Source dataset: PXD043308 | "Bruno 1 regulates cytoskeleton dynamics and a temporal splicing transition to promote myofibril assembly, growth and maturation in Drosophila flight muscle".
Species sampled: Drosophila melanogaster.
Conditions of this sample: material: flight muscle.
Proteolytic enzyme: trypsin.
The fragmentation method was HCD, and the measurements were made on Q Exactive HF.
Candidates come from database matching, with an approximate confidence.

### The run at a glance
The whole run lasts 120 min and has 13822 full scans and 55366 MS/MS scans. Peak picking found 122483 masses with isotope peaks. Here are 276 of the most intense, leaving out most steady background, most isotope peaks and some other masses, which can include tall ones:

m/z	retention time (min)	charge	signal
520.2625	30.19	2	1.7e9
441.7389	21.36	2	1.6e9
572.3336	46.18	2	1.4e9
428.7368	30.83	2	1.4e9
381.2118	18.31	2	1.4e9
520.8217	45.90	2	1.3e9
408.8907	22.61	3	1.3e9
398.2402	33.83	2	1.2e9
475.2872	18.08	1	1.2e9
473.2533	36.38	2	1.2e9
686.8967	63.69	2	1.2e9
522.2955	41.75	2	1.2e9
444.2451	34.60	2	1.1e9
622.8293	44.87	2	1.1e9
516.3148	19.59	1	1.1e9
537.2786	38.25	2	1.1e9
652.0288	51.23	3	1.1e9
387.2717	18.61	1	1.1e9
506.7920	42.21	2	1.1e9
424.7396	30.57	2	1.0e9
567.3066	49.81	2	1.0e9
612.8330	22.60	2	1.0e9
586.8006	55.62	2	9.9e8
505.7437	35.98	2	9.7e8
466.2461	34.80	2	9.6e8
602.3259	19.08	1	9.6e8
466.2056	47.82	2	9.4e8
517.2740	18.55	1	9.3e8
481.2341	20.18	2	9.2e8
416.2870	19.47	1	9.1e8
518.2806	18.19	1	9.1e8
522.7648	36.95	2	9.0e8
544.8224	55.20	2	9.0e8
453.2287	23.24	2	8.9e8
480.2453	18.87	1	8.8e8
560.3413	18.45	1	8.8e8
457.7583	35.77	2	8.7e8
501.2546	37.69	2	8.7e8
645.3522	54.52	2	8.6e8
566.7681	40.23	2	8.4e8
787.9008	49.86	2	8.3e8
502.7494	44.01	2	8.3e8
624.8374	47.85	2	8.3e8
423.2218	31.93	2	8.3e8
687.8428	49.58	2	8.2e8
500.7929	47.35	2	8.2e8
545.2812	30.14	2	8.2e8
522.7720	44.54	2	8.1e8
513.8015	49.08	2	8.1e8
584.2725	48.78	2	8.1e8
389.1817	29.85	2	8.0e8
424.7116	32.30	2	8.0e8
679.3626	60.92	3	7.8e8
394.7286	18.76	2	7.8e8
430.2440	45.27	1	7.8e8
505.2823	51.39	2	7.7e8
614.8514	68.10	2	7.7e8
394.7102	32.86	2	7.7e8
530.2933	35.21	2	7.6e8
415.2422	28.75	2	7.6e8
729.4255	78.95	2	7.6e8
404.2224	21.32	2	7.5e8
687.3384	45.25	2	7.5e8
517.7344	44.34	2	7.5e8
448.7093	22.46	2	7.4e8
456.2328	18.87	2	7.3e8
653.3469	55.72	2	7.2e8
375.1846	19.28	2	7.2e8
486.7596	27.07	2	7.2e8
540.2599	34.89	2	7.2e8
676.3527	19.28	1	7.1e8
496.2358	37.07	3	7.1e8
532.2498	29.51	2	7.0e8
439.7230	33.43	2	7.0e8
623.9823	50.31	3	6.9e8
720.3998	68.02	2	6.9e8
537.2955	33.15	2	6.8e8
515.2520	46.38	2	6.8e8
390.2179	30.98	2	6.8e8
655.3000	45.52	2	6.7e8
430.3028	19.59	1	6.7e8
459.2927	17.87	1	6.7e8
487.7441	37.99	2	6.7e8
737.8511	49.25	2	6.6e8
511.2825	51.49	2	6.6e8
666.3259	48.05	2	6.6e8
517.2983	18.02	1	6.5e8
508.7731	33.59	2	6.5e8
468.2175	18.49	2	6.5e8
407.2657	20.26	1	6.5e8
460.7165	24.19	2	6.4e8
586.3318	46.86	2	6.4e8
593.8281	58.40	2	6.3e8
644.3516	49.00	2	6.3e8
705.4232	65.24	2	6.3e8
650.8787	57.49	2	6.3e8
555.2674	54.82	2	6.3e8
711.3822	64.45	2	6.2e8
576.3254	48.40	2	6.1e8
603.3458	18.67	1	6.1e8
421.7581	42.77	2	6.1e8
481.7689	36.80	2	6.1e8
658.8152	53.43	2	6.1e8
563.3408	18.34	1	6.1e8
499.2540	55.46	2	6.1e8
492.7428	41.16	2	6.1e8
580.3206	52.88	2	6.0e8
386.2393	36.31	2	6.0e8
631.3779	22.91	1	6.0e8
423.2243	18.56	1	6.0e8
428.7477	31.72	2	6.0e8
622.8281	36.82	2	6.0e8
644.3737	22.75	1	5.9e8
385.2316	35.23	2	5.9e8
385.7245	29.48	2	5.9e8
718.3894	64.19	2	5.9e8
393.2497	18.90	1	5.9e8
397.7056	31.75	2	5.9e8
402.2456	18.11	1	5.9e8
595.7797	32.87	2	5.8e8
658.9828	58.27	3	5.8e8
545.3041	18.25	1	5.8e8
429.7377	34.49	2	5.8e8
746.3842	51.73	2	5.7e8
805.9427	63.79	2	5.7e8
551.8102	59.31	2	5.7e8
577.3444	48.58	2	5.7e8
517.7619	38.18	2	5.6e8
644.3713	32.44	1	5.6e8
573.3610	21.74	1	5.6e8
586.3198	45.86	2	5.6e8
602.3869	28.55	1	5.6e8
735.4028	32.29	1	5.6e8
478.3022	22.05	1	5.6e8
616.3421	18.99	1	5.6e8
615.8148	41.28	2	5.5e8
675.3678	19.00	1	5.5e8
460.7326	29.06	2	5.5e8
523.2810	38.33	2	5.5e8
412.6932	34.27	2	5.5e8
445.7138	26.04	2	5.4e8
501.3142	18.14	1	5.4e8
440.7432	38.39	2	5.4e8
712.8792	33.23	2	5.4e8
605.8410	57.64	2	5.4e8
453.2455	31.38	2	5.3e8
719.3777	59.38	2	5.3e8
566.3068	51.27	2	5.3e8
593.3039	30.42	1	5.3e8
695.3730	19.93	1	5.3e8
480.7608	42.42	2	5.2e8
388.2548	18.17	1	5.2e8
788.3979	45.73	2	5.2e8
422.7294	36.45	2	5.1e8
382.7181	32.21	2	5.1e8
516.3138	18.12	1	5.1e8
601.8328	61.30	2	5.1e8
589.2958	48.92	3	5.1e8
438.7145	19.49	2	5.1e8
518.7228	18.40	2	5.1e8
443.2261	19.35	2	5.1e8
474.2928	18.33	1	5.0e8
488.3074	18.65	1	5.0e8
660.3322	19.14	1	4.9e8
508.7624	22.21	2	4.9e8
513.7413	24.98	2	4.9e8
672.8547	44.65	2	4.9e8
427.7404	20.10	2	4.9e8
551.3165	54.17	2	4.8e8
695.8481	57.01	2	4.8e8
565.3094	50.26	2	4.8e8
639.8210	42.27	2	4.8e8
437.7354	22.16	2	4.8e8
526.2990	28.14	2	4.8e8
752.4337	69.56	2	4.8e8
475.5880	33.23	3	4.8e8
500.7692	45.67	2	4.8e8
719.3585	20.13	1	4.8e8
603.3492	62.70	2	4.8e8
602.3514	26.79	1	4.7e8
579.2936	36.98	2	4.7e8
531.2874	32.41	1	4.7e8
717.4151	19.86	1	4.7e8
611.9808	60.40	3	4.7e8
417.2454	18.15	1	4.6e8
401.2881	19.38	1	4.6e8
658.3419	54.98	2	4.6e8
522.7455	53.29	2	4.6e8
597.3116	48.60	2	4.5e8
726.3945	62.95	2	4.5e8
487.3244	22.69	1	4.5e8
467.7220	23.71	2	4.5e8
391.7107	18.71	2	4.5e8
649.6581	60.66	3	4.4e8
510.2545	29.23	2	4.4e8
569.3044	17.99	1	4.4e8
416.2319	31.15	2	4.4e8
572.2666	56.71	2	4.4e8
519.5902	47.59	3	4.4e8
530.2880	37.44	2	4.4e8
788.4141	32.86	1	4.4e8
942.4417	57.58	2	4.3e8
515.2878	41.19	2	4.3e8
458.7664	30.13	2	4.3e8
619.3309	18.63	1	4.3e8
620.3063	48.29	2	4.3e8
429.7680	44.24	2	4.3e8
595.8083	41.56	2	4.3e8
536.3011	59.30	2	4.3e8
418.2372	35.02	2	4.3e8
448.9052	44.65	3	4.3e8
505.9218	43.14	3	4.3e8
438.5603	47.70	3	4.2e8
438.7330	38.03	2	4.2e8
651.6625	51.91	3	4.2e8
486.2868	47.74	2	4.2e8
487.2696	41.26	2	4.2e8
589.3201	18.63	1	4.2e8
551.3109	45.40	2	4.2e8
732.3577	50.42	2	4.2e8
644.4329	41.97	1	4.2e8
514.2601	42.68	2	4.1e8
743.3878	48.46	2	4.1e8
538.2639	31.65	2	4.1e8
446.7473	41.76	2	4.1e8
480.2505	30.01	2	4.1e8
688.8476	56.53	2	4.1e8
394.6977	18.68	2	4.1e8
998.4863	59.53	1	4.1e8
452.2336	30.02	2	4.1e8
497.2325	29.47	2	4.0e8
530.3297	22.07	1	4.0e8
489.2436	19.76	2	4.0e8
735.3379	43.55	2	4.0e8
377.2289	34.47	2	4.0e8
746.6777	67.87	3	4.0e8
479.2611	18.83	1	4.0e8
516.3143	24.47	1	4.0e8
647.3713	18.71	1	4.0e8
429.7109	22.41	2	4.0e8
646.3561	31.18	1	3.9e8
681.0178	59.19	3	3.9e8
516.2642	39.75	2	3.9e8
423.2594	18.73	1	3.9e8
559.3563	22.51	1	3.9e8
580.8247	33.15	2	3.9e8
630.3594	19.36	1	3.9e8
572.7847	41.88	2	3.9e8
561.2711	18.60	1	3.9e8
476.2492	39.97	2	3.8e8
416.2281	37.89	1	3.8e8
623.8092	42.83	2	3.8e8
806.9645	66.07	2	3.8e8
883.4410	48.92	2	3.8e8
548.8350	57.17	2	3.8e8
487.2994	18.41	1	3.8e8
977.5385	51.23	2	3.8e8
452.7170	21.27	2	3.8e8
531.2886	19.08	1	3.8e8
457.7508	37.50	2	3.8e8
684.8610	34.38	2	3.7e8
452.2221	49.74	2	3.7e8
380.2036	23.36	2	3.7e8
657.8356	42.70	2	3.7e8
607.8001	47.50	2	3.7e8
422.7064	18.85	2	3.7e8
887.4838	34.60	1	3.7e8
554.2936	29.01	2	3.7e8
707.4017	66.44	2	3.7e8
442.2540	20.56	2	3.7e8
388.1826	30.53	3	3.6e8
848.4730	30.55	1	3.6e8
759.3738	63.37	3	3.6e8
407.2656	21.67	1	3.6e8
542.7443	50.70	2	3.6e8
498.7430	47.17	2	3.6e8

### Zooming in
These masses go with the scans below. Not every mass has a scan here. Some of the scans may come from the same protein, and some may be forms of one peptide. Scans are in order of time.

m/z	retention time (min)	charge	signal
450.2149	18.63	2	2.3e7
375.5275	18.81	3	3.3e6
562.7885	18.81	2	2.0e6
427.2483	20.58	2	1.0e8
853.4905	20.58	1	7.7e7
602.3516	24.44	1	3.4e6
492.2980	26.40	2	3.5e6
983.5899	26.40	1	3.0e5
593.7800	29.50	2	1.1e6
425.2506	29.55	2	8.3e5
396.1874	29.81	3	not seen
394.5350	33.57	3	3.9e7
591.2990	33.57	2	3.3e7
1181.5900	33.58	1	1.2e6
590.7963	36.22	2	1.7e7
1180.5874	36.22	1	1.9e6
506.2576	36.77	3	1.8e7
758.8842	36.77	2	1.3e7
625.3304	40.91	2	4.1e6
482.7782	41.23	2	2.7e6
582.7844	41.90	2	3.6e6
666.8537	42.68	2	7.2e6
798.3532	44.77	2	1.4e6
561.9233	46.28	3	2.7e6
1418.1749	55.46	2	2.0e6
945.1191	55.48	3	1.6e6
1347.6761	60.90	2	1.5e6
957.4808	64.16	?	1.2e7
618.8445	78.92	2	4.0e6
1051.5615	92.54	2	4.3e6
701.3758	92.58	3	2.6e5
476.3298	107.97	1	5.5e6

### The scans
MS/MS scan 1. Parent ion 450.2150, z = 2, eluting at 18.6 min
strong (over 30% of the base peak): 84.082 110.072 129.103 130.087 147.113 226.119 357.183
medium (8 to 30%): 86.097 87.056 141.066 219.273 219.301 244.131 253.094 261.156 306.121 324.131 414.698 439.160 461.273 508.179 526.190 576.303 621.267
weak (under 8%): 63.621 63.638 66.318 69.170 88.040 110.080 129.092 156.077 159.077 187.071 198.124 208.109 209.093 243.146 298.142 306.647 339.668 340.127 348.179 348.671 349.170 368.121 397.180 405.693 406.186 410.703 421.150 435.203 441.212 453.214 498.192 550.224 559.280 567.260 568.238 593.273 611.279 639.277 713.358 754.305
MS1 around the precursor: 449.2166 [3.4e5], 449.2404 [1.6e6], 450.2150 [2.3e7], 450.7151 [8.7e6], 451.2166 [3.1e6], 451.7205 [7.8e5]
Fragment assignments:
147.113 y1 +K
261.156 y2 +N
461.273 y4 +SL
576.303 y5 +D
713.358 y6 +H
357.183 y6²⁺
414.698 y7²⁺ +D
187.071 b2 +AD
324.131 b3 +H
439.160 b4 +D
526.190 b5 +S
639.277 b6 +L
129.103 y1-H2O
130.087 y1-NH3
243.146 y2-H2O
244.131 y2-NH3
348.179 y6-H2O²⁺
348.671 y6-NH3²⁺
405.693 y7-H2O²⁺
406.186 y7-NH3²⁺
306.121 b3-H2O
421.150 b4-H2O
508.179 b5-H2O
621.267 b6-H2O
159.077 a2
498.192 a5
611.279 a6
441.212 p-H2O²⁺
253.094 DH internal
340.127 HDS internal
368.121 DHD internal
453.214 HDSL internal
84.082 imm K-NH3
86.097 imm L/I
87.056 imm N
88.040 imm D
110.072 imm H
Sequence: ADHDSLNK (confident)

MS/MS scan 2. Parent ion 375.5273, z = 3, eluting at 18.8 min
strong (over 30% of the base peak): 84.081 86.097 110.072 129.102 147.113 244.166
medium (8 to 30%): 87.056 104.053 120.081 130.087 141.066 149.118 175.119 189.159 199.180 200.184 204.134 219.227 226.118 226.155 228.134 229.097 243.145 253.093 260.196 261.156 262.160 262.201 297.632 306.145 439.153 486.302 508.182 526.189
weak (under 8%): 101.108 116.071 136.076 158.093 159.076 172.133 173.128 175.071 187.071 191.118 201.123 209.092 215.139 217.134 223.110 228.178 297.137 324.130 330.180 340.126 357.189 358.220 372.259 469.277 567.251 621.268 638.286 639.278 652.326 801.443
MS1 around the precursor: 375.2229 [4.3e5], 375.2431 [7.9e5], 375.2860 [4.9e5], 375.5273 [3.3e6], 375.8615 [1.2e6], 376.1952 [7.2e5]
Compared with scan 1, this peptide measures about 225.14 Da heavier. Recurring here: scan 1's b2, b3, b4, b5, b6 and y1. Moved by the same mass: that scan's y2 to 486.302 (y4 here), y5 to 801.443 (y7 here).
Fragment assignments:
147.113 y1 +K
244.166 y2 +P
372.259 y3 +K
486.302 y4 +N
801.443 y7 +DSL
187.071 b2 +AD
324.130 b3 +H
439.153 b4 +D
526.189 b5 +S
639.278 b6 +L
129.102 y1-H2O
130.087 y1-NH3
226.155 y2-H2O
469.277 y4-NH3
508.182 b5-H2O
621.268 b6-H2O
159.076 a2
340.126 HDS internal
84.081 imm K-NH3
86.097 imm L/I
87.056 imm N
101.108 imm K
110.072 imm H
Sequence: ADHDSLNKPK (confident)

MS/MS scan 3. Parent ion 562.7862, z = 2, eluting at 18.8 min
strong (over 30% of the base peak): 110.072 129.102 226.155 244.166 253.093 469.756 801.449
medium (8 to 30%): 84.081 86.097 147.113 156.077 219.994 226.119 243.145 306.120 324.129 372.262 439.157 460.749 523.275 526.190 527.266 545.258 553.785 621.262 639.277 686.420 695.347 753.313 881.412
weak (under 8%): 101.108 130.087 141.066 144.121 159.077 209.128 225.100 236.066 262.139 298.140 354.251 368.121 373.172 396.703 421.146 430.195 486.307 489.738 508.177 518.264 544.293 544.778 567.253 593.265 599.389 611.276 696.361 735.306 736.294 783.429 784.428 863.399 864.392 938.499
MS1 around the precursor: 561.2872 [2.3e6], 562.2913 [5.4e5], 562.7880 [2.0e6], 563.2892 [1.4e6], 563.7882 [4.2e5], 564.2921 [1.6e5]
Same neutral mass as scan 2, in a different charge state and at about the same time. Shared peaks include scan 2's b4, b5, b6, y1, y2, y3, y4 and y7.
Fragment assignments:
147.113 y1 +K
244.166 y2 +P
372.262 y3 +K
486.307 y4 +N
599.389 y5 +L
686.420 y6 +S
801.449 y7 +D
938.499 y8 +H
469.756 y8²⁺
527.266 y9²⁺ +D
324.129 b3 +ADH
439.157 b4 +D
526.190 b5 +S
639.277 b6 +L
753.313 b7 +N
881.412 b8 +K
489.738 b9²⁺ +P
129.102 y1-H2O
130.087 y1-NH3
226.155 y2-H2O
354.251 y3-H2O
783.429 y7-H2O
784.428 y7-NH3
460.749 y8-H2O²⁺
518.264 y9-H2O²⁺
306.120 b3-H2O
421.146 b4-H2O
508.177 b5-H2O
621.262 b6-H2O
735.306 b7-H2O
736.294 b7-NH3
863.399 b8-H2O
864.392 b8-NH3
159.077 a2
611.276 a6
553.785 p-H2O²⁺
225.100 DH-CO internal
243.145 NK internal
253.093 DH internal
368.121 DHD internal
430.195 DSLN internal
84.081 imm K-NH3
86.097 imm L/I
101.108 imm K
110.072 imm H
Sequence: ADHDSLNKPK (confident)

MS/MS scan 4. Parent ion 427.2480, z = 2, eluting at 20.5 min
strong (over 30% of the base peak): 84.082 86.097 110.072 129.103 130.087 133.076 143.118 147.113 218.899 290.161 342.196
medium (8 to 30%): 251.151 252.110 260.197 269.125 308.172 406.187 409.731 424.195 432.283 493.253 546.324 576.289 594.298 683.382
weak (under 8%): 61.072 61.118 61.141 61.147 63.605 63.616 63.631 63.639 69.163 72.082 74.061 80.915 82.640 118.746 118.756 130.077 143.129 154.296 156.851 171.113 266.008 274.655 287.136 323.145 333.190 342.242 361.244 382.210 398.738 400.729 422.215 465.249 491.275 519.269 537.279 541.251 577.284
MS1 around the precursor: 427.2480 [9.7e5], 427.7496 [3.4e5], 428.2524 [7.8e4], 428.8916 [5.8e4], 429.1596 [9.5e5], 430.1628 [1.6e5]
Fragment assignments:
147.113 y1 +K
260.197 y2 +I
361.244 y3 +T
432.283 y4 +A
546.324 y5 +N
683.382 y6 +H
342.196 y6²⁺
398.738 y7²⁺ +L
171.113 b2 +GL
308.172 b3 +H
422.215 b4 +N
493.253 b5 +A
594.298 b6 +T
129.103 y1-H2O
130.087 y1-NH3
333.190 y6-H2O²⁺
290.161 b3-H2O
576.289 b6-H2O
143.118 a2
251.151 LH internal
252.110 HN internal
269.125 NAT-H2O internal
287.136 NAT internal
323.145 HNA internal
424.195 HNAT internal
74.061 imm T
84.082 imm K-NH3
86.097 imm L/I
110.072 imm H
Sequence: GLHNATIK (confident)

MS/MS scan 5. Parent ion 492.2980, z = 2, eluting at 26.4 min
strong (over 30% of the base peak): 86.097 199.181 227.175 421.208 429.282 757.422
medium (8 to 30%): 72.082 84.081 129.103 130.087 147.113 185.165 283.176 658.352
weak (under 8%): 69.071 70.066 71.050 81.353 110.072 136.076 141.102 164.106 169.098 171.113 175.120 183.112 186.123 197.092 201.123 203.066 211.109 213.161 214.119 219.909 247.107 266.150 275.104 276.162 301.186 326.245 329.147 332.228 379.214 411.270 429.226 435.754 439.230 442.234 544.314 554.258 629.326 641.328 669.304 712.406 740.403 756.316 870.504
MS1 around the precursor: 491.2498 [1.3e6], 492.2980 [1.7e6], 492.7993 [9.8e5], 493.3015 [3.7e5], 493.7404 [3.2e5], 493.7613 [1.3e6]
Fragment assignments:
147.113 y1 +K
332.228 y2 +K[Carbamidomethyl]
429.282 y3 +P
544.314 y4 +D
658.352 y5 +N
757.422 y6 +V
379.214 y6²⁺
870.504 y7 +L
435.754 y7²⁺
227.175 b2 +IL
326.245 b3 +V
129.103 y1-H2O
130.087 y1-NH3
411.270 y3-H2O
641.328 y5-NH3
199.181 a2
185.165 LV-CO internal
186.123 VN-CO internal
213.161 LV internal
214.119 VN internal
283.176 PK[Carbamidomethyl] internal
329.147 VND internal
70.066 imm P
72.082 imm V
84.081 imm K-NH3
86.097 imm L/I
Sequence: ILVNDPK[Carbamidomethyl]K (probable)

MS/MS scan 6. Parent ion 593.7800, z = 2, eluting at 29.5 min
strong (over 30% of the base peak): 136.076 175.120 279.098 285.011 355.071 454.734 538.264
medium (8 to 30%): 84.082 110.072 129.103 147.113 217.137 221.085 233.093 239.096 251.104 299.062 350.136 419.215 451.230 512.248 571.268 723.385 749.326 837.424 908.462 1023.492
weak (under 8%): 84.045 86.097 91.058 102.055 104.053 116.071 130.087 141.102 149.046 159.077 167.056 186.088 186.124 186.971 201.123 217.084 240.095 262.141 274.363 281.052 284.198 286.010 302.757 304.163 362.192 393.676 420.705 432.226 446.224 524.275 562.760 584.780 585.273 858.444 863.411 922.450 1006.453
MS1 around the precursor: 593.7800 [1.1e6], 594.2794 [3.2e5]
Fragment assignments:
175.120 y1 +R
304.163 y2 +E
451.230 y3 +F
538.264 y4 +S
723.385 y5 +K[Carbamidomethyl]
362.192 y5²⁺
837.424 y6 +N
419.215 y6²⁺
908.462 y7 +A
454.734 y7²⁺
1023.492 y8 +D
512.248 y8²⁺
279.098 b2 +YD
350.136 b3 +A
446.224 y7-NH3²⁺
1006.453 y8-NH3
251.104 a2
584.780 p-H2O²⁺
186.088 AN internal
84.045 imm E-H2O
102.055 imm E
136.076 imm Y
Sequence: YDANK[Carbamidomethyl]SFER (probable)

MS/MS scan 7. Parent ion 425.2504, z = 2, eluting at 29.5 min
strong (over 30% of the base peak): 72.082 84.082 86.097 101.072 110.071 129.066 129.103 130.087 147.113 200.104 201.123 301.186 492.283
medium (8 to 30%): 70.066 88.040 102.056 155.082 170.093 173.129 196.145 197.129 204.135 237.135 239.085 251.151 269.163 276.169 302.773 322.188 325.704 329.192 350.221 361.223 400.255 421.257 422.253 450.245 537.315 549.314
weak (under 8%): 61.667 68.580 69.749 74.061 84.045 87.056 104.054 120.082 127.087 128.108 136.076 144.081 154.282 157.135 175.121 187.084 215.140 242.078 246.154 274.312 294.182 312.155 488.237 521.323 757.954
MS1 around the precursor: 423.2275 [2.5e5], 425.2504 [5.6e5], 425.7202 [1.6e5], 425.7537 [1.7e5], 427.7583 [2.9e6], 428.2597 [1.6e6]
Fragment assignments:
147.113 y1 +K
204.135 y2 +G
301.186 y3 +P
400.255 y4 +V
537.315 y5 +H
269.163 y5²⁺
325.704 y6²⁺ +L
361.223 y7²⁺ +A
129.066 b2 +GA
200.104 b3 +A
450.245 b5 +LH
549.314 b6 +V
129.103 y1-H2O
130.087 y1-NH3
101.072 a2
422.253 a5
521.323 a6
127.087 PG-CO internal
155.082 PG internal
197.129 VP internal
237.135 HV internal
251.151 LH internal
322.188 ALH internal
350.221 LHV internal
421.257 ALHV internal
70.066 imm P
72.082 imm V
84.082 imm K-NH3
86.097 imm L/I
110.071 imm H
Sequence: GAALHVPGK (confident)

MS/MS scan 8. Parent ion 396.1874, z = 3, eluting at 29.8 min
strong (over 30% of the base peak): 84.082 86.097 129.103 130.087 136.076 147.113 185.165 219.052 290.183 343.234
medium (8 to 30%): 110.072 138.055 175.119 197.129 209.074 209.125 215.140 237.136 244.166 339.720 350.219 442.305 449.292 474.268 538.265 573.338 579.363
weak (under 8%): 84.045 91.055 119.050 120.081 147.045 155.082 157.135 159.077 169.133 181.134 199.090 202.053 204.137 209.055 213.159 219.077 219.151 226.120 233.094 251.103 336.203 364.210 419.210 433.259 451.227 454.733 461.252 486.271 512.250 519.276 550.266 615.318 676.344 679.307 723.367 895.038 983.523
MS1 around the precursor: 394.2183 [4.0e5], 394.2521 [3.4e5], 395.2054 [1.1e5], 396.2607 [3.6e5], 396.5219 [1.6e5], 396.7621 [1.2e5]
The same neutral mass as scan 6, in a different charge state and at about the same time. Recurring here: scan 6's y1, y3, y4, y6²⁺, y7²⁺ and y8²⁺.
Fragment assignments:
175.119 y1 +R
451.227 y3 +FE
226.120 y3²⁺
538.265 y4 +S
723.367 y5 +K[Carbamidomethyl]
419.210 y6²⁺ +N
454.733 y7²⁺ +A
512.250 y8²⁺ +D
251.103 a2
84.045 imm E-H2O
120.081 imm F
136.076 imm Y
Sequence: YDANK[Carbamidomethyl]SFER (likely)

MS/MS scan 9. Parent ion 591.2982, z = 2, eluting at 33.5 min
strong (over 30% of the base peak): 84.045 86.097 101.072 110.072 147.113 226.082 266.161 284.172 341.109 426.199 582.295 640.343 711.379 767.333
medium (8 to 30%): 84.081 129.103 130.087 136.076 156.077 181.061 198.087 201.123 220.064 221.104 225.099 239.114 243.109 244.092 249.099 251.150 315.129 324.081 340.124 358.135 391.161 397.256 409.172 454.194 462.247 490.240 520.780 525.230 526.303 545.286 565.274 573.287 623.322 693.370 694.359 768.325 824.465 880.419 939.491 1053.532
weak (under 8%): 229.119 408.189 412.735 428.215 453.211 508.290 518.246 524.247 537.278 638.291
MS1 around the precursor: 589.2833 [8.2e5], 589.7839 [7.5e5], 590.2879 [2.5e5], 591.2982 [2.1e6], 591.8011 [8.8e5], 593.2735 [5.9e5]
Fragment assignments:
147.113 y1 +K
284.172 y2 +H
397.256 y3 +I
526.303 y4 +E
640.343 y5 +N
711.379 y6 +A
824.465 y7 +L
412.735 y7²⁺
939.491 y8 +D
1053.532 y9 +N
243.109 b2 +QN
358.135 b3 +D
518.246 b9²⁺
129.103 y1-H2O
130.087 y1-NH3
266.161 y2-H2O
508.290 y4-H2O
623.322 y5-NH3
693.370 y6-H2O
694.359 y6-NH3
225.099 b2-H2O
226.082 b2-NH3
340.124 b3-H2O
341.109 b3-NH3
453.211 b4-H2O
454.194 b4-NH3
524.247 b5-H2O
525.230 b5-NH3
638.291 b6-H2O
767.333 b7-H2O
880.419 b8-H2O
101.072 a1
582.295 p-H2O²⁺
201.123 DL-CO internal
229.119 DL internal
244.092 NE internal
251.150 IH internal
315.129 ANE internal
428.215 LANE internal
84.045 imm E-H2O
84.081 imm K-NH3
86.097 imm L/I
110.072 imm H
Sequence: QNDLANEIHK (confident)

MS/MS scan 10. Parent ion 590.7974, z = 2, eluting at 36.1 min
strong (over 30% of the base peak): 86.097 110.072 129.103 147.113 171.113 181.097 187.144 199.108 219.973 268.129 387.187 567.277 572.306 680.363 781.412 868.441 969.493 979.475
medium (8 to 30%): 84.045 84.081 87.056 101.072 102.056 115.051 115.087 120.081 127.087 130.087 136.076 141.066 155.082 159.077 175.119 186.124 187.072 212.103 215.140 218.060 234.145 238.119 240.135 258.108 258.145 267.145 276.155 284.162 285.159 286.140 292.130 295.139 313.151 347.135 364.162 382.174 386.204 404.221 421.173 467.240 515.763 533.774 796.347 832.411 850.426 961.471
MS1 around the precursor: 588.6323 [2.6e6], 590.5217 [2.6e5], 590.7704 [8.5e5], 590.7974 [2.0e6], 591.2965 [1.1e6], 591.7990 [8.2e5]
Fragment assignments:
147.113 y1 +K
276.155 y2 +E
404.221 y3 +Q
567.277 y4 +Y
680.363 y5 +L
781.412 y6 +T
868.441 y7 +S
969.493 y8 +T
533.774 y9²⁺ +P
115.051 b2 +GG
212.103 b3 +P
313.151 b4 +T
129.103 y1-H2O
130.087 y1-NH3
258.145 y2-H2O
386.204 y3-H2O
387.187 y3-NH3
850.426 y7-H2O
295.139 b4-H2O
382.174 b5-H2O
87.056 a2
285.159 a4
127.087 GP-CO internal
155.082 GP internal
171.113 PT-CO internal
181.097 PT-H2O internal
187.144 TL-CO internal
199.108 PT internal
215.140 TL internal
258.108 QE internal
268.129 PTS-H2O internal
286.140 PTS internal
292.130 YQ internal
421.173 YQE internal
84.045 imm E-H2O
84.081 imm K-NH3
86.097 imm L/I
101.072 imm Q
102.056 imm E
136.076 imm Y
Sequence: GGPTSTLYQEK (confident)

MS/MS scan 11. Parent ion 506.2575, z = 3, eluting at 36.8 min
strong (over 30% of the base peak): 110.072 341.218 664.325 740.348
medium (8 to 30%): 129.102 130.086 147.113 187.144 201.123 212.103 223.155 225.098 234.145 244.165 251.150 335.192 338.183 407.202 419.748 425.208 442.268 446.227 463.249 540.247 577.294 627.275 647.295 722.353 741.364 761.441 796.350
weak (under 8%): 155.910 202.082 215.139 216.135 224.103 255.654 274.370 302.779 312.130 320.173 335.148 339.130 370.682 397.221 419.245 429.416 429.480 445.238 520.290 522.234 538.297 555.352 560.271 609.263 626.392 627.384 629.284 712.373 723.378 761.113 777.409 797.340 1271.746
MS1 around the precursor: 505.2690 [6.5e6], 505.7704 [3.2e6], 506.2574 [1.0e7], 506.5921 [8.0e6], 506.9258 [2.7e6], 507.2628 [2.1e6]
Fragment assignments:
147.113 y1 +K
234.145 y2 +S
335.192 y3 +T
463.249 y4 +Q
577.294 y5 +N
664.325 y6 +S
777.409 y7 +I
201.123 b2 +IS
338.183 b3 +H
538.297 b5 +SL
370.682 b7²⁺ +SD
129.102 y1-H2O
130.086 y1-NH3
216.135 y2-H2O
445.238 y4-H2O
446.227 y4-NH3
560.271 y5-NH3
647.295 y6-NH3
320.173 b3-H2O
407.202 b4-H2O
520.290 b5-H2O
722.353 b7-H2O
202.082 SN internal
225.098 SH internal
312.130 SHS internal
110.072 imm H
Sequence: ISHSLSDISNQTSK (confident)

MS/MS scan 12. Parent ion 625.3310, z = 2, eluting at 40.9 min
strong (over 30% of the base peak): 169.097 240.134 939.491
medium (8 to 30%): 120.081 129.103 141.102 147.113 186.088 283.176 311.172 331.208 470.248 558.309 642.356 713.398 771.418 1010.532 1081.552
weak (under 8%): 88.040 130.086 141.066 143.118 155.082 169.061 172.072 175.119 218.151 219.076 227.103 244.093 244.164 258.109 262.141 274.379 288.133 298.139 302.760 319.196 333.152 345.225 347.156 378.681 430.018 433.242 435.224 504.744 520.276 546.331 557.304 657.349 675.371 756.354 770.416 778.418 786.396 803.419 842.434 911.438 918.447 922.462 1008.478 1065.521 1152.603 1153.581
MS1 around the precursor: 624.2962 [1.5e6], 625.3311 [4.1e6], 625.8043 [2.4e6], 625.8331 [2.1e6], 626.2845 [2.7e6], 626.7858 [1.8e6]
Fragment assignments:
175.119 y1 +R
331.208 y3 +VG
642.356 y6 +PVD
713.398 y7 +A
842.434 y8 +E
939.491 y9 +P
470.248 y9²⁺
1010.532 y10 +A
1152.603 y12 +AA
169.097 b2 +PA
240.134 b3 +A
311.172 b4 +A
922.462 y9-NH3
141.102 a2
283.176 a4
227.103 PE internal
298.139 APE internal
88.040 imm D
Sequence: PAAAPEAPVDVGR (confident)

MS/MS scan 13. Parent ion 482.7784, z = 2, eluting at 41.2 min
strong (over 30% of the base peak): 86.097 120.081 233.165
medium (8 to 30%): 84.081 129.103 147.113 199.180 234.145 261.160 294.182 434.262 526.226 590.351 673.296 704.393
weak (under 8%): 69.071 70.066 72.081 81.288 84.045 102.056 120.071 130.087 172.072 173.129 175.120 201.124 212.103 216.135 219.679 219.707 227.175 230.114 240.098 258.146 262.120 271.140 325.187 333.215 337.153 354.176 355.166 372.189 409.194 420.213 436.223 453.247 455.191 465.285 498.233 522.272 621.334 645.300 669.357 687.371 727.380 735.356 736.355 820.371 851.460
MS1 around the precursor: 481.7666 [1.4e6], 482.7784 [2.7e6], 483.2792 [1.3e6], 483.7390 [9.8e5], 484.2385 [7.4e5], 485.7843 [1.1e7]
Fragment assignments:
147.113 y1 +K
234.145 y2 +S
333.215 y3 +V
434.262 y4 +T
590.351 y6 +GV
704.393 y7 +N
851.460 y8 +F
261.160 b2 +IF
129.103 y1-H2O
130.087 y1-NH3
216.135 y2-H2O
687.371 y7-NH3
233.165 a2
172.072 NG internal
173.129 VT-CO internal
201.124 VT internal
258.146 GVT internal
262.120 FN internal
271.140 NGV internal
372.189 NGVT internal
72.081 imm V
84.081 imm K-NH3
86.097 imm L/I
120.081 imm F
Sequence: IFNGVTVSK (confident)

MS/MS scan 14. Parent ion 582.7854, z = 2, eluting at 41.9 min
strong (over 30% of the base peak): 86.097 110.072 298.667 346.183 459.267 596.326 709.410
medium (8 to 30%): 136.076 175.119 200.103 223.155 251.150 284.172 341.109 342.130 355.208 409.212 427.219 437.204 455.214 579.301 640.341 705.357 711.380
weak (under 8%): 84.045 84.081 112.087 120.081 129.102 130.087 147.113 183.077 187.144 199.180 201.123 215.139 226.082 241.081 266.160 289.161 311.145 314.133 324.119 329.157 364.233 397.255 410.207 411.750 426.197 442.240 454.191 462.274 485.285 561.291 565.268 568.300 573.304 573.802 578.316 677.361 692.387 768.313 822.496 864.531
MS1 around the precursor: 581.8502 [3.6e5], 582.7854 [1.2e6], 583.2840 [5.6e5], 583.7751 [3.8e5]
Relative to scan 9, this peptide measures about 17.03 Da lighter. The peaks in common include that scan's y1, y2, y3, y5 and y6. Shifted by that mass: that scan's b2 to 226.082, b3 to 341.109.
Fragment assignments:
147.113 y1 +K
284.172 y2 +H
397.255 y3 +I
640.341 y5 +NE
711.380 y6 +A
226.082 b2 +[Gln->pyro-Glu]-QN
341.109 b3 +D
454.191 b4 +L
768.313 b7 +ANE
129.102 y1-H2O
130.087 y1-NH3
266.160 y2-H2O
84.045 a1
426.197 a4
84.081 imm K-NH3
86.097 imm L/I
110.072 imm H
Sequence: [Gln->pyro-Glu]-QNDLANEIHK (confident)

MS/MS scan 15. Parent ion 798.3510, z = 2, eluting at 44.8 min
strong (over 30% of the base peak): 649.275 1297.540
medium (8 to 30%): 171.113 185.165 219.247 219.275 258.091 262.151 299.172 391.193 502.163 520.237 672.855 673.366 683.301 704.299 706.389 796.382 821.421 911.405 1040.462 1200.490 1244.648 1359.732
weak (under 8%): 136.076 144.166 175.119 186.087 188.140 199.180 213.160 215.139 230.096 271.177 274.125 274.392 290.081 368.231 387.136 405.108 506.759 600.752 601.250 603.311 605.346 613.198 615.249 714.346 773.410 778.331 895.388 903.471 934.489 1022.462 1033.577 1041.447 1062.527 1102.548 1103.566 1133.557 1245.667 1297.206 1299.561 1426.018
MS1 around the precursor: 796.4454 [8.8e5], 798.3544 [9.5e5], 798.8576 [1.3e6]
Fragment assignments:
175.119 y1 +R
262.151 y2 +S
391.193 y3 +E
520.237 y4 +E
683.301 y5 +Y
796.382 y6 +I
911.405 y7 +D
1040.462 y8 +E
1200.490 y9 +C[Carbamidomethyl]
600.752 y9²⁺
1297.540 y10 +P
649.275 y10²⁺
171.113 b2 +IG
299.172 b3 +Q
704.299 y11-H2O²⁺
895.388 b8-H2O
271.177 a3
186.087 GQ internal
230.096 PC[Carbamidomethyl]-CO internal
258.091 PC[Carbamidomethyl] internal
290.081 C[Carbamidomethyl]E internal
387.136 PC[Carbamidomethyl]E internal
405.108 C[Carbamidomethyl]ED internal
502.163 PC[Carbamidomethyl]ED internal
615.249 PC[Carbamidomethyl]EDI internal
136.076 imm Y
601.250 y9²⁺ M+1
Sequence: IGQPC[Carbamidomethyl]EDIYEESR (confident)

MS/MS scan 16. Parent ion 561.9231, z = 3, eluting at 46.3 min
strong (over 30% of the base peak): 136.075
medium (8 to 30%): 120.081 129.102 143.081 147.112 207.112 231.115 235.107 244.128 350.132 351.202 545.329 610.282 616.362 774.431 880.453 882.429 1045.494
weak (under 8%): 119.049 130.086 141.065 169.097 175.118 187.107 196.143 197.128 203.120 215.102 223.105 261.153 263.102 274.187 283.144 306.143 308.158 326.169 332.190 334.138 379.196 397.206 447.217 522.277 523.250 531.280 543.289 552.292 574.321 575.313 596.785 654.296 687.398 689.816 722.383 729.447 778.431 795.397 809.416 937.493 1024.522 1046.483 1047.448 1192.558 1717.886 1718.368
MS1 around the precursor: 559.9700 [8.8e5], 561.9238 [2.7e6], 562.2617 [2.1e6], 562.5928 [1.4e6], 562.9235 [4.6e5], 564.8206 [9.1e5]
Fragment assignments:
147.112 y1 +K
261.153 y2 +N
332.190 y3 +A
447.217 y4 +D
610.282 y5 +Y
795.397 y6 +K[Carbamidomethyl]
882.429 y7 +S
1045.494 y8 +Y
523.250 y8²⁺
1192.558 y9 +F
596.785 y9²⁺
654.296 y10²⁺ +D
689.816 y11²⁺ +A
143.081 b2 +AA
306.143 b3 +Y
129.102 y1-H2O
130.086 y1-NH3
244.128 y2-NH3
207.112 AY-CO internal
235.107 AY internal
263.102 DF internal
334.138 ADF internal
350.132 YAD internal
120.081 imm F
136.075 imm Y
Sequence: AAYADFYSK[Carbamidomethyl]YDANK (likely)

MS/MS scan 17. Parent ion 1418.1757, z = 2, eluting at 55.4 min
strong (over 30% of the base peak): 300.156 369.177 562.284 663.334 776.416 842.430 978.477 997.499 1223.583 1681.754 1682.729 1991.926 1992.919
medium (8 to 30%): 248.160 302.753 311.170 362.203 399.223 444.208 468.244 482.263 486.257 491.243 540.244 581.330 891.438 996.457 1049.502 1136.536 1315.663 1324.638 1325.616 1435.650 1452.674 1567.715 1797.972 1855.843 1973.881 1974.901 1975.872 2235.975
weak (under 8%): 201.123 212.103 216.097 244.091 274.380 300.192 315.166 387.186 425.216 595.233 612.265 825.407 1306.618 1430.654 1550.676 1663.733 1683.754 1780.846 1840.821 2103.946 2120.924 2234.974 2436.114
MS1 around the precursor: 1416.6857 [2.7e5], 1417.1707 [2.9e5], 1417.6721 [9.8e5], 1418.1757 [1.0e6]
Fragment assignments:
248.160 y2 +TK
362.203 y3 +N
491.243 y4 +E
562.284 y5 +A
663.334 y6 +T
776.416 y7 +L
891.438 y8 +D
978.477 y9 +S
1049.502 y10 +A
1136.536 y11 +S
1223.583 y12 +S
1324.638 y13 +T
1452.674 y14 +Q
1567.715 y15 +D
1681.754 y16 +N
1780.846 y17 +V
1991.926 y19 +PN
996.457 y19²⁺
2120.924 y20 +E
2234.974 y21 +N
300.156 b3 +ADL
399.223 b4 +V
486.257 b5 +S
842.430 b8 +LNE
1855.843 b18
1306.618 y13-H2O
1435.650 y14-NH3
1550.676 y15-NH3
1663.733 y16-H2O
1973.881 y19-H2O
1974.901 y19-NH3
2103.946 y20-NH3
468.244 b5-H2O
581.330 b6-H2O
825.407 b8-NH3
201.123 SL internal
212.103 PN internal
216.097 NT internal
244.091 NE internal
300.192 LVS internal
311.170 PNV internal
315.166 SLN internal
387.186 ASDL internal
425.216 PNVN internal
444.208 SLNE internal
540.244 PNVND internal
1992.919 y19 M+1
2235.975 y21 M+1
Sequence: ADLVSLNEPNVNDQTSSASDLTAENTK selected as M+2 (probable)

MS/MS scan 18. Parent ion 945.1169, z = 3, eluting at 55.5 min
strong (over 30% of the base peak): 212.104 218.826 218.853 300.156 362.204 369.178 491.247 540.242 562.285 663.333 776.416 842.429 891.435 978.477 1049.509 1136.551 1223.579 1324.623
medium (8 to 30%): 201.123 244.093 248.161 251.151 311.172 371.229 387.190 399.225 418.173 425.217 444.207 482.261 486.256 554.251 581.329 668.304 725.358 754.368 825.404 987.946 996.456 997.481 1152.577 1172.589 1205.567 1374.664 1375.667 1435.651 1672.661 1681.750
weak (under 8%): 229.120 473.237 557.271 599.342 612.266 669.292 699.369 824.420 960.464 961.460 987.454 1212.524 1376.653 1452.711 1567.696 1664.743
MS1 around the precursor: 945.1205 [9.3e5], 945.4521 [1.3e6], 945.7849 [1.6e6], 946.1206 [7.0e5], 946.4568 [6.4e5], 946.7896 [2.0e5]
Fragment assignments:
248.161 y2 +TK
362.204 y3 +N
491.247 y4 +E
562.285 y5 +A
663.333 y6 +T
776.416 y7 +L
978.477 y9 +SD
1049.509 y10 +A
1136.551 y11 +S
1223.579 y12 +S
1324.623 y13 +T
1681.750 y16 +NDQ
996.456 y19²⁺ +PNV
300.156 b3 +ADL
399.225 b4 +V
486.256 b5 +S
599.342 b6 +L
842.429 b8 +NE
473.237 y4-H2O
960.464 y9-H2O
1205.567 y12-H2O
1435.651 y14-NH3
1664.743 y16-NH3
987.454 y19-H2O²⁺
987.946 y19-NH3²⁺
581.329 b6-H2O
824.420 b8-H2O
825.404 b8-NH3
371.229 a4
201.123 SL internal
212.104 PN internal
229.120 DL internal
244.093 NE internal
311.172 PNV internal
387.190 ASDL internal
425.217 PNVN internal
444.207 SLNE internal
540.242 PNVND internal
668.304 PNVNDQ internal
961.460 y9-H2O M+1
Sequence: ADLVSLNEPNVNDQTSSASDLTAENTK (confident)

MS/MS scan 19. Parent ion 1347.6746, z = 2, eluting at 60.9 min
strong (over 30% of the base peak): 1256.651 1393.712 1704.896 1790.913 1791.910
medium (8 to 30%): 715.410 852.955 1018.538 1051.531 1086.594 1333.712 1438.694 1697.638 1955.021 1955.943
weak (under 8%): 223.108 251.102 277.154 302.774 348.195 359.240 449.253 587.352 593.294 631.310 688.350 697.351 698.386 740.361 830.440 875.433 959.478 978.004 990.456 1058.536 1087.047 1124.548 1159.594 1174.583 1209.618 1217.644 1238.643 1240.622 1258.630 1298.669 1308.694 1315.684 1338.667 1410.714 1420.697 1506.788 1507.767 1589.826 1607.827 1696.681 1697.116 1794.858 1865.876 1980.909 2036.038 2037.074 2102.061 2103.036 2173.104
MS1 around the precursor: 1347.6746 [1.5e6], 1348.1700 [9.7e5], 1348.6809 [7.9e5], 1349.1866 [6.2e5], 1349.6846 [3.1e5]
Fragment assignments:
359.240 y3 +LAR
587.352 y5 +VE
715.410 y6 +Q
830.440 y7 +D
959.478 y8 +E
1058.536 y9 +V
1159.594 y10 +T
1256.651 y11 +P
1393.712 y12 +H
697.351 y12²⁺
1506.788 y13 +L
1607.827 y14 +T
1704.896 y15 +P
852.955 y15²⁺
1791.910 y16 +S
1955.021 y17 +Y
978.004 y17²⁺
2102.061 y18 +F
1051.531 y18²⁺
2173.104 y19 +A
1087.047 y19²⁺
1209.618 y22²⁺ +ASS
277.154 b2 +LY
348.195 b3 +A
593.294 b6 +SSA
740.361 b7 +F
990.456 b9 +YS
1438.694 b13
698.386 y6-NH3
1238.643 y11-H2O
688.350 y12-H2O²⁺
1589.826 y14-H2O
1420.697 b13-H2O
1410.714 a13
1338.667 p-H2O²⁺
223.108 YS-CO internal
251.102 YS internal
449.253 PTLH internal
Sequence: LYASSAFYSPTLHPTVEDQVELAR (confident)

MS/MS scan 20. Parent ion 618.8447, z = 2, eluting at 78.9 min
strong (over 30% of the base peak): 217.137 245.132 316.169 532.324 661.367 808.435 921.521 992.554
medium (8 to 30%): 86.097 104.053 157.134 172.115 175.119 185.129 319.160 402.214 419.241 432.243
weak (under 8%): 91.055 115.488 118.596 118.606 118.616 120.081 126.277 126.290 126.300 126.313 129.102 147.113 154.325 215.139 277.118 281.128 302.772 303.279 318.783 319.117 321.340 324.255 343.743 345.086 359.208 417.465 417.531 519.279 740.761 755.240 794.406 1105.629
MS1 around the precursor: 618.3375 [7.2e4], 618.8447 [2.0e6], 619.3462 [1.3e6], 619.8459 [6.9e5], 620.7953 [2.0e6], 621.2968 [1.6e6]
Fragment assignments:
175.119 y1 +R
419.241 y3 +PF
532.324 y4 +L
661.367 y5 +E
808.435 y6 +F
921.521 y7 +L
992.554 y8 +A
1105.629 y9 +L
245.132 b2 +ML
316.169 b3 +A
402.214 y3-NH3
217.137 a2
157.134 LA-CO internal
185.129 LA internal
277.118 FE internal
86.097 imm L/I
104.053 imm M
120.081 imm F
Sequence: MLALFELPFR (confident)

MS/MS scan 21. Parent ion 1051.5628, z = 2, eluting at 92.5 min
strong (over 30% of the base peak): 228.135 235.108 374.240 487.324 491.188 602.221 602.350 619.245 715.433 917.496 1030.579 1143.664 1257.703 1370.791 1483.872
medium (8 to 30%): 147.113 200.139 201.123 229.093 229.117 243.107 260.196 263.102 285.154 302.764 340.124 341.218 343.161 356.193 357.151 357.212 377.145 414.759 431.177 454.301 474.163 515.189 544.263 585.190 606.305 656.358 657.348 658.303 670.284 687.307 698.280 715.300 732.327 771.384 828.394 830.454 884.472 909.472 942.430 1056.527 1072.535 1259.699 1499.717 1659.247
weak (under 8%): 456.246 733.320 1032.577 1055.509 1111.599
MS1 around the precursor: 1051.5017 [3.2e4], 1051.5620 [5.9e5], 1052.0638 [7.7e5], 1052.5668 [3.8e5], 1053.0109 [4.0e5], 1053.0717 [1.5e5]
Fragment assignments:
147.113 y1 +K
260.196 y2 +I
374.240 y3 +N
487.324 y4 +I
602.350 y5 +D
715.433 y6 +I
830.454 y7 +D
917.496 y8 +S
1030.579 y9 +I
1143.664 y10 +I
1257.703 y11 +N
1370.791 y12 +L
1483.872 y13 +I
263.102 b2 +DF
377.145 b3 +N
491.188 b4 +N
619.245 b5 +Q
732.327 b6 +I
1072.535 b9 +LNI
357.212 y3-NH3
474.163 b4-NH3
602.221 b5-NH3
715.300 b6-NH3
828.394 b7-NH3
942.430 b8-NH3
1055.509 b9-NH3
235.108 a2
200.139 LN-CO internal
201.123 IS internal
228.135 LN internal
229.093 NN internal
229.117 DI internal
243.107 NQ internal
341.218 ILN internal
343.161 DIN internal
356.193 NQI internal
357.151 NNQ internal
431.177 SDID internal
454.301 ILNI internal
456.246 IDIN internal
Sequence: DFNNQILNIISDIDINIK (confident)

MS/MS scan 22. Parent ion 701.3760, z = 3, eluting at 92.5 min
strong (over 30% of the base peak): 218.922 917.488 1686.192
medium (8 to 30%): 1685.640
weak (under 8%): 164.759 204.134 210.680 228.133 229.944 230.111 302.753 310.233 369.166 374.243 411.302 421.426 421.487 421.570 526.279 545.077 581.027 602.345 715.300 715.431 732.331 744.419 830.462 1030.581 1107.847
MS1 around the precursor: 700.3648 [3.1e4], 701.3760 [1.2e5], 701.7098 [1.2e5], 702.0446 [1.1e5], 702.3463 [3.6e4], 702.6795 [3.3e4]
The same neutral mass as scan 21, at another charge and at about the same time. The peaks in common include scan 21's b6, y3, y5, y6, y7, y8 and y9.
Fragment assignments:
374.243 y3 +NIK
602.345 y5 +DI
715.431 y6 +I
830.462 y7 +D
917.488 y8 +S
1030.581 y9 +I
732.331 b6
715.300 b6-NH3
Sequence: DFNNQILNIISDIDINIK (probable)

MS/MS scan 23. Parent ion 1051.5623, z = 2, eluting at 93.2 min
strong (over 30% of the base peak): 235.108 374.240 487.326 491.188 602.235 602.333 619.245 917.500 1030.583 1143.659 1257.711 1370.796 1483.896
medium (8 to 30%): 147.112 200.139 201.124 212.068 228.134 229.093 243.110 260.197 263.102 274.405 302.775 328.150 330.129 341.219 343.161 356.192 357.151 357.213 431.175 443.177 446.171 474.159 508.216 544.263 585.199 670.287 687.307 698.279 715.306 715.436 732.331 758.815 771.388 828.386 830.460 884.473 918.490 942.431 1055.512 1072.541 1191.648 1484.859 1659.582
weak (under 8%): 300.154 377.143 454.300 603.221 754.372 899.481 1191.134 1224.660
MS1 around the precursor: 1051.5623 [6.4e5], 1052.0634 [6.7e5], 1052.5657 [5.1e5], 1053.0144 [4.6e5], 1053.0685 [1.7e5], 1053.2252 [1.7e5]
The same precursor as scan 21. Shared peaks include scan 21's y6, y7, y8, y9, y10, y11, y12 and y13.
Fragment assignments:
147.112 y1 +K
260.197 y2 +I
374.240 y3 +N
487.326 y4 +I
715.436 y6 +ID
830.460 y7 +D
917.500 y8 +S
1030.583 y9 +I
1143.659 y10 +I
1257.711 y11 +N
1370.796 y12 +L
1483.896 y13 +I
263.102 b2 +DF
377.143 b3 +N
491.188 b4 +N
619.245 b5 +Q
732.331 b6 +I
1072.541 b9 +LNI
357.213 y3-NH3
899.481 y8-H2O
474.159 b4-NH3
715.306 b6-NH3
828.386 b7-NH3
942.431 b8-NH3
1055.512 b9-NH3
235.108 a2
200.139 LN-CO internal
201.124 IS internal
228.134 LN internal
229.093 NN internal
243.110 NQ internal
341.219 ILN internal
343.161 DIN internal
356.192 NQI internal
357.151 NNQ internal
431.175 SDID internal
454.300 ILNI internal
Sequence: DFNNQILNIISDIDINIK (confident)

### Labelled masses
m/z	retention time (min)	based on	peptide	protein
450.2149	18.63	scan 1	ADHDSLNK	Uncharacterized protein, isoform L (H9XVM9)
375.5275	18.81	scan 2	ADHDSLNKPK	Uncharacterized protein, isoform L (H9XVM9)
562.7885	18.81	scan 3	ADHDSLNKPK	Uncharacterized protein, isoform L (H9XVM9)
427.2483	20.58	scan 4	GLHNATIK	cype
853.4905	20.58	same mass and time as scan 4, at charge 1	GLHNATIK	cype
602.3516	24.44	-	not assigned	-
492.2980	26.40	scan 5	ILVNDPK[Carbamidomethyl]K	cype
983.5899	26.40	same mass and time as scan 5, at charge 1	ILVNDPK[Carbamidomethyl]K	cype
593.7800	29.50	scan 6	YDANK[Carbamidomethyl]SFER	cype
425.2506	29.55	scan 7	GAALHVPGK	AIMP1
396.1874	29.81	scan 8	YDANK[Carbamidomethyl]SFER (uncertain)	cype, if the peptide is right
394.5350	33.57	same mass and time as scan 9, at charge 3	QNDLANEIHK	Uncharacterized protein, isoform L (H9XVM9)
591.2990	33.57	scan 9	QNDLANEIHK	Uncharacterized protein, isoform L (H9XVM9)
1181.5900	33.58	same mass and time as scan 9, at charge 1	QNDLANEIHK	Uncharacterized protein, isoform L (H9XVM9)
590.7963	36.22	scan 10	GGPTSTLYQEK	Uncharacterized protein, isoform L (H9XVM9)
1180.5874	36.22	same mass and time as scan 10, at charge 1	GGPTSTLYQEK	Uncharacterized protein, isoform L (H9XVM9)
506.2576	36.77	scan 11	ISHSLSDISNQTSK	Uncharacterized protein, isoform L (H9XVM9)
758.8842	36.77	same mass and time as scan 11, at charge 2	ISHSLSDISNQTSK	Uncharacterized protein, isoform L (H9XVM9)
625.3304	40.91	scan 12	PAAAPEAPVDVGR	AIMP1
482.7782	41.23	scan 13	IFNGVTVSK	Hmu
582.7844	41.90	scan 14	[Gln->pyro-Glu]-QNDLANEIHK	Uncharacterized protein, isoform L (H9XVM9)
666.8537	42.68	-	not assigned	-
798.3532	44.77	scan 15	IGQPC[Carbamidomethyl]EDIYEESR	Hmu
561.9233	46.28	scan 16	AAYADFYSK[Carbamidomethyl]YDANK (uncertain)	cype, if the peptide is right
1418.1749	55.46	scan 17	ADLVSLNEPNVNDQTSSASDLTAENTK selected as M+2	a variant or close relative of Uncharacterized protein, isoform L (H9XVM9)
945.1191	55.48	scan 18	ADLVSLNEPNVNDQTSSASDLTAENTK	a variant or close relative of Uncharacterized protein, isoform L (H9XVM9)
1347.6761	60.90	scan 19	LYASSAFYSPTLHPTVEDQVELAR	Uncharacterized protein, isoform L (H9XVM9)
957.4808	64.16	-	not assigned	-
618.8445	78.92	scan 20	MLALFELPFR	Hmu
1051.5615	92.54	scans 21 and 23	DFNNQILNIISDIDINIK	Uncharacterized protein, isoform L (H9XVM9)
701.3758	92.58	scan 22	DFNNQILNIISDIDINIK	Uncharacterized protein, isoform L (H9XVM9)
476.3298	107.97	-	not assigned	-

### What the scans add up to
- Scans 1, 2, 3, 9, 10, 11, 14, 17, 18, 19, 21, 22 and 23: 8 peptides of Uncharacterized protein, isoform L (Dmel\CG1674, H9XVM9) or of its close relatives.
- Scans 4, 5 and 6: 3 peptides of Cyclope, isoform A (cype, Q9VMS1). These scans cover residues 16-23, 42-49 and 59-67 of its 77 residues. Scans 8 and 16 may belong here too.
- Scans 7 and 12: 2 peptides of AaRS-interacting multifunctional protein 1 (AIMP1, A1Z7K8). These scans cover residues 153-165 and 301-309 of its 323 residues.
- Scans 13, 15 and 20: 3 peptides of Adipocyte plasma membrane-associated protein Hemomucin (Hmu, Q9VB46). These scans cover residues 103-115, 171-179 and 317-326 of its 579 residues.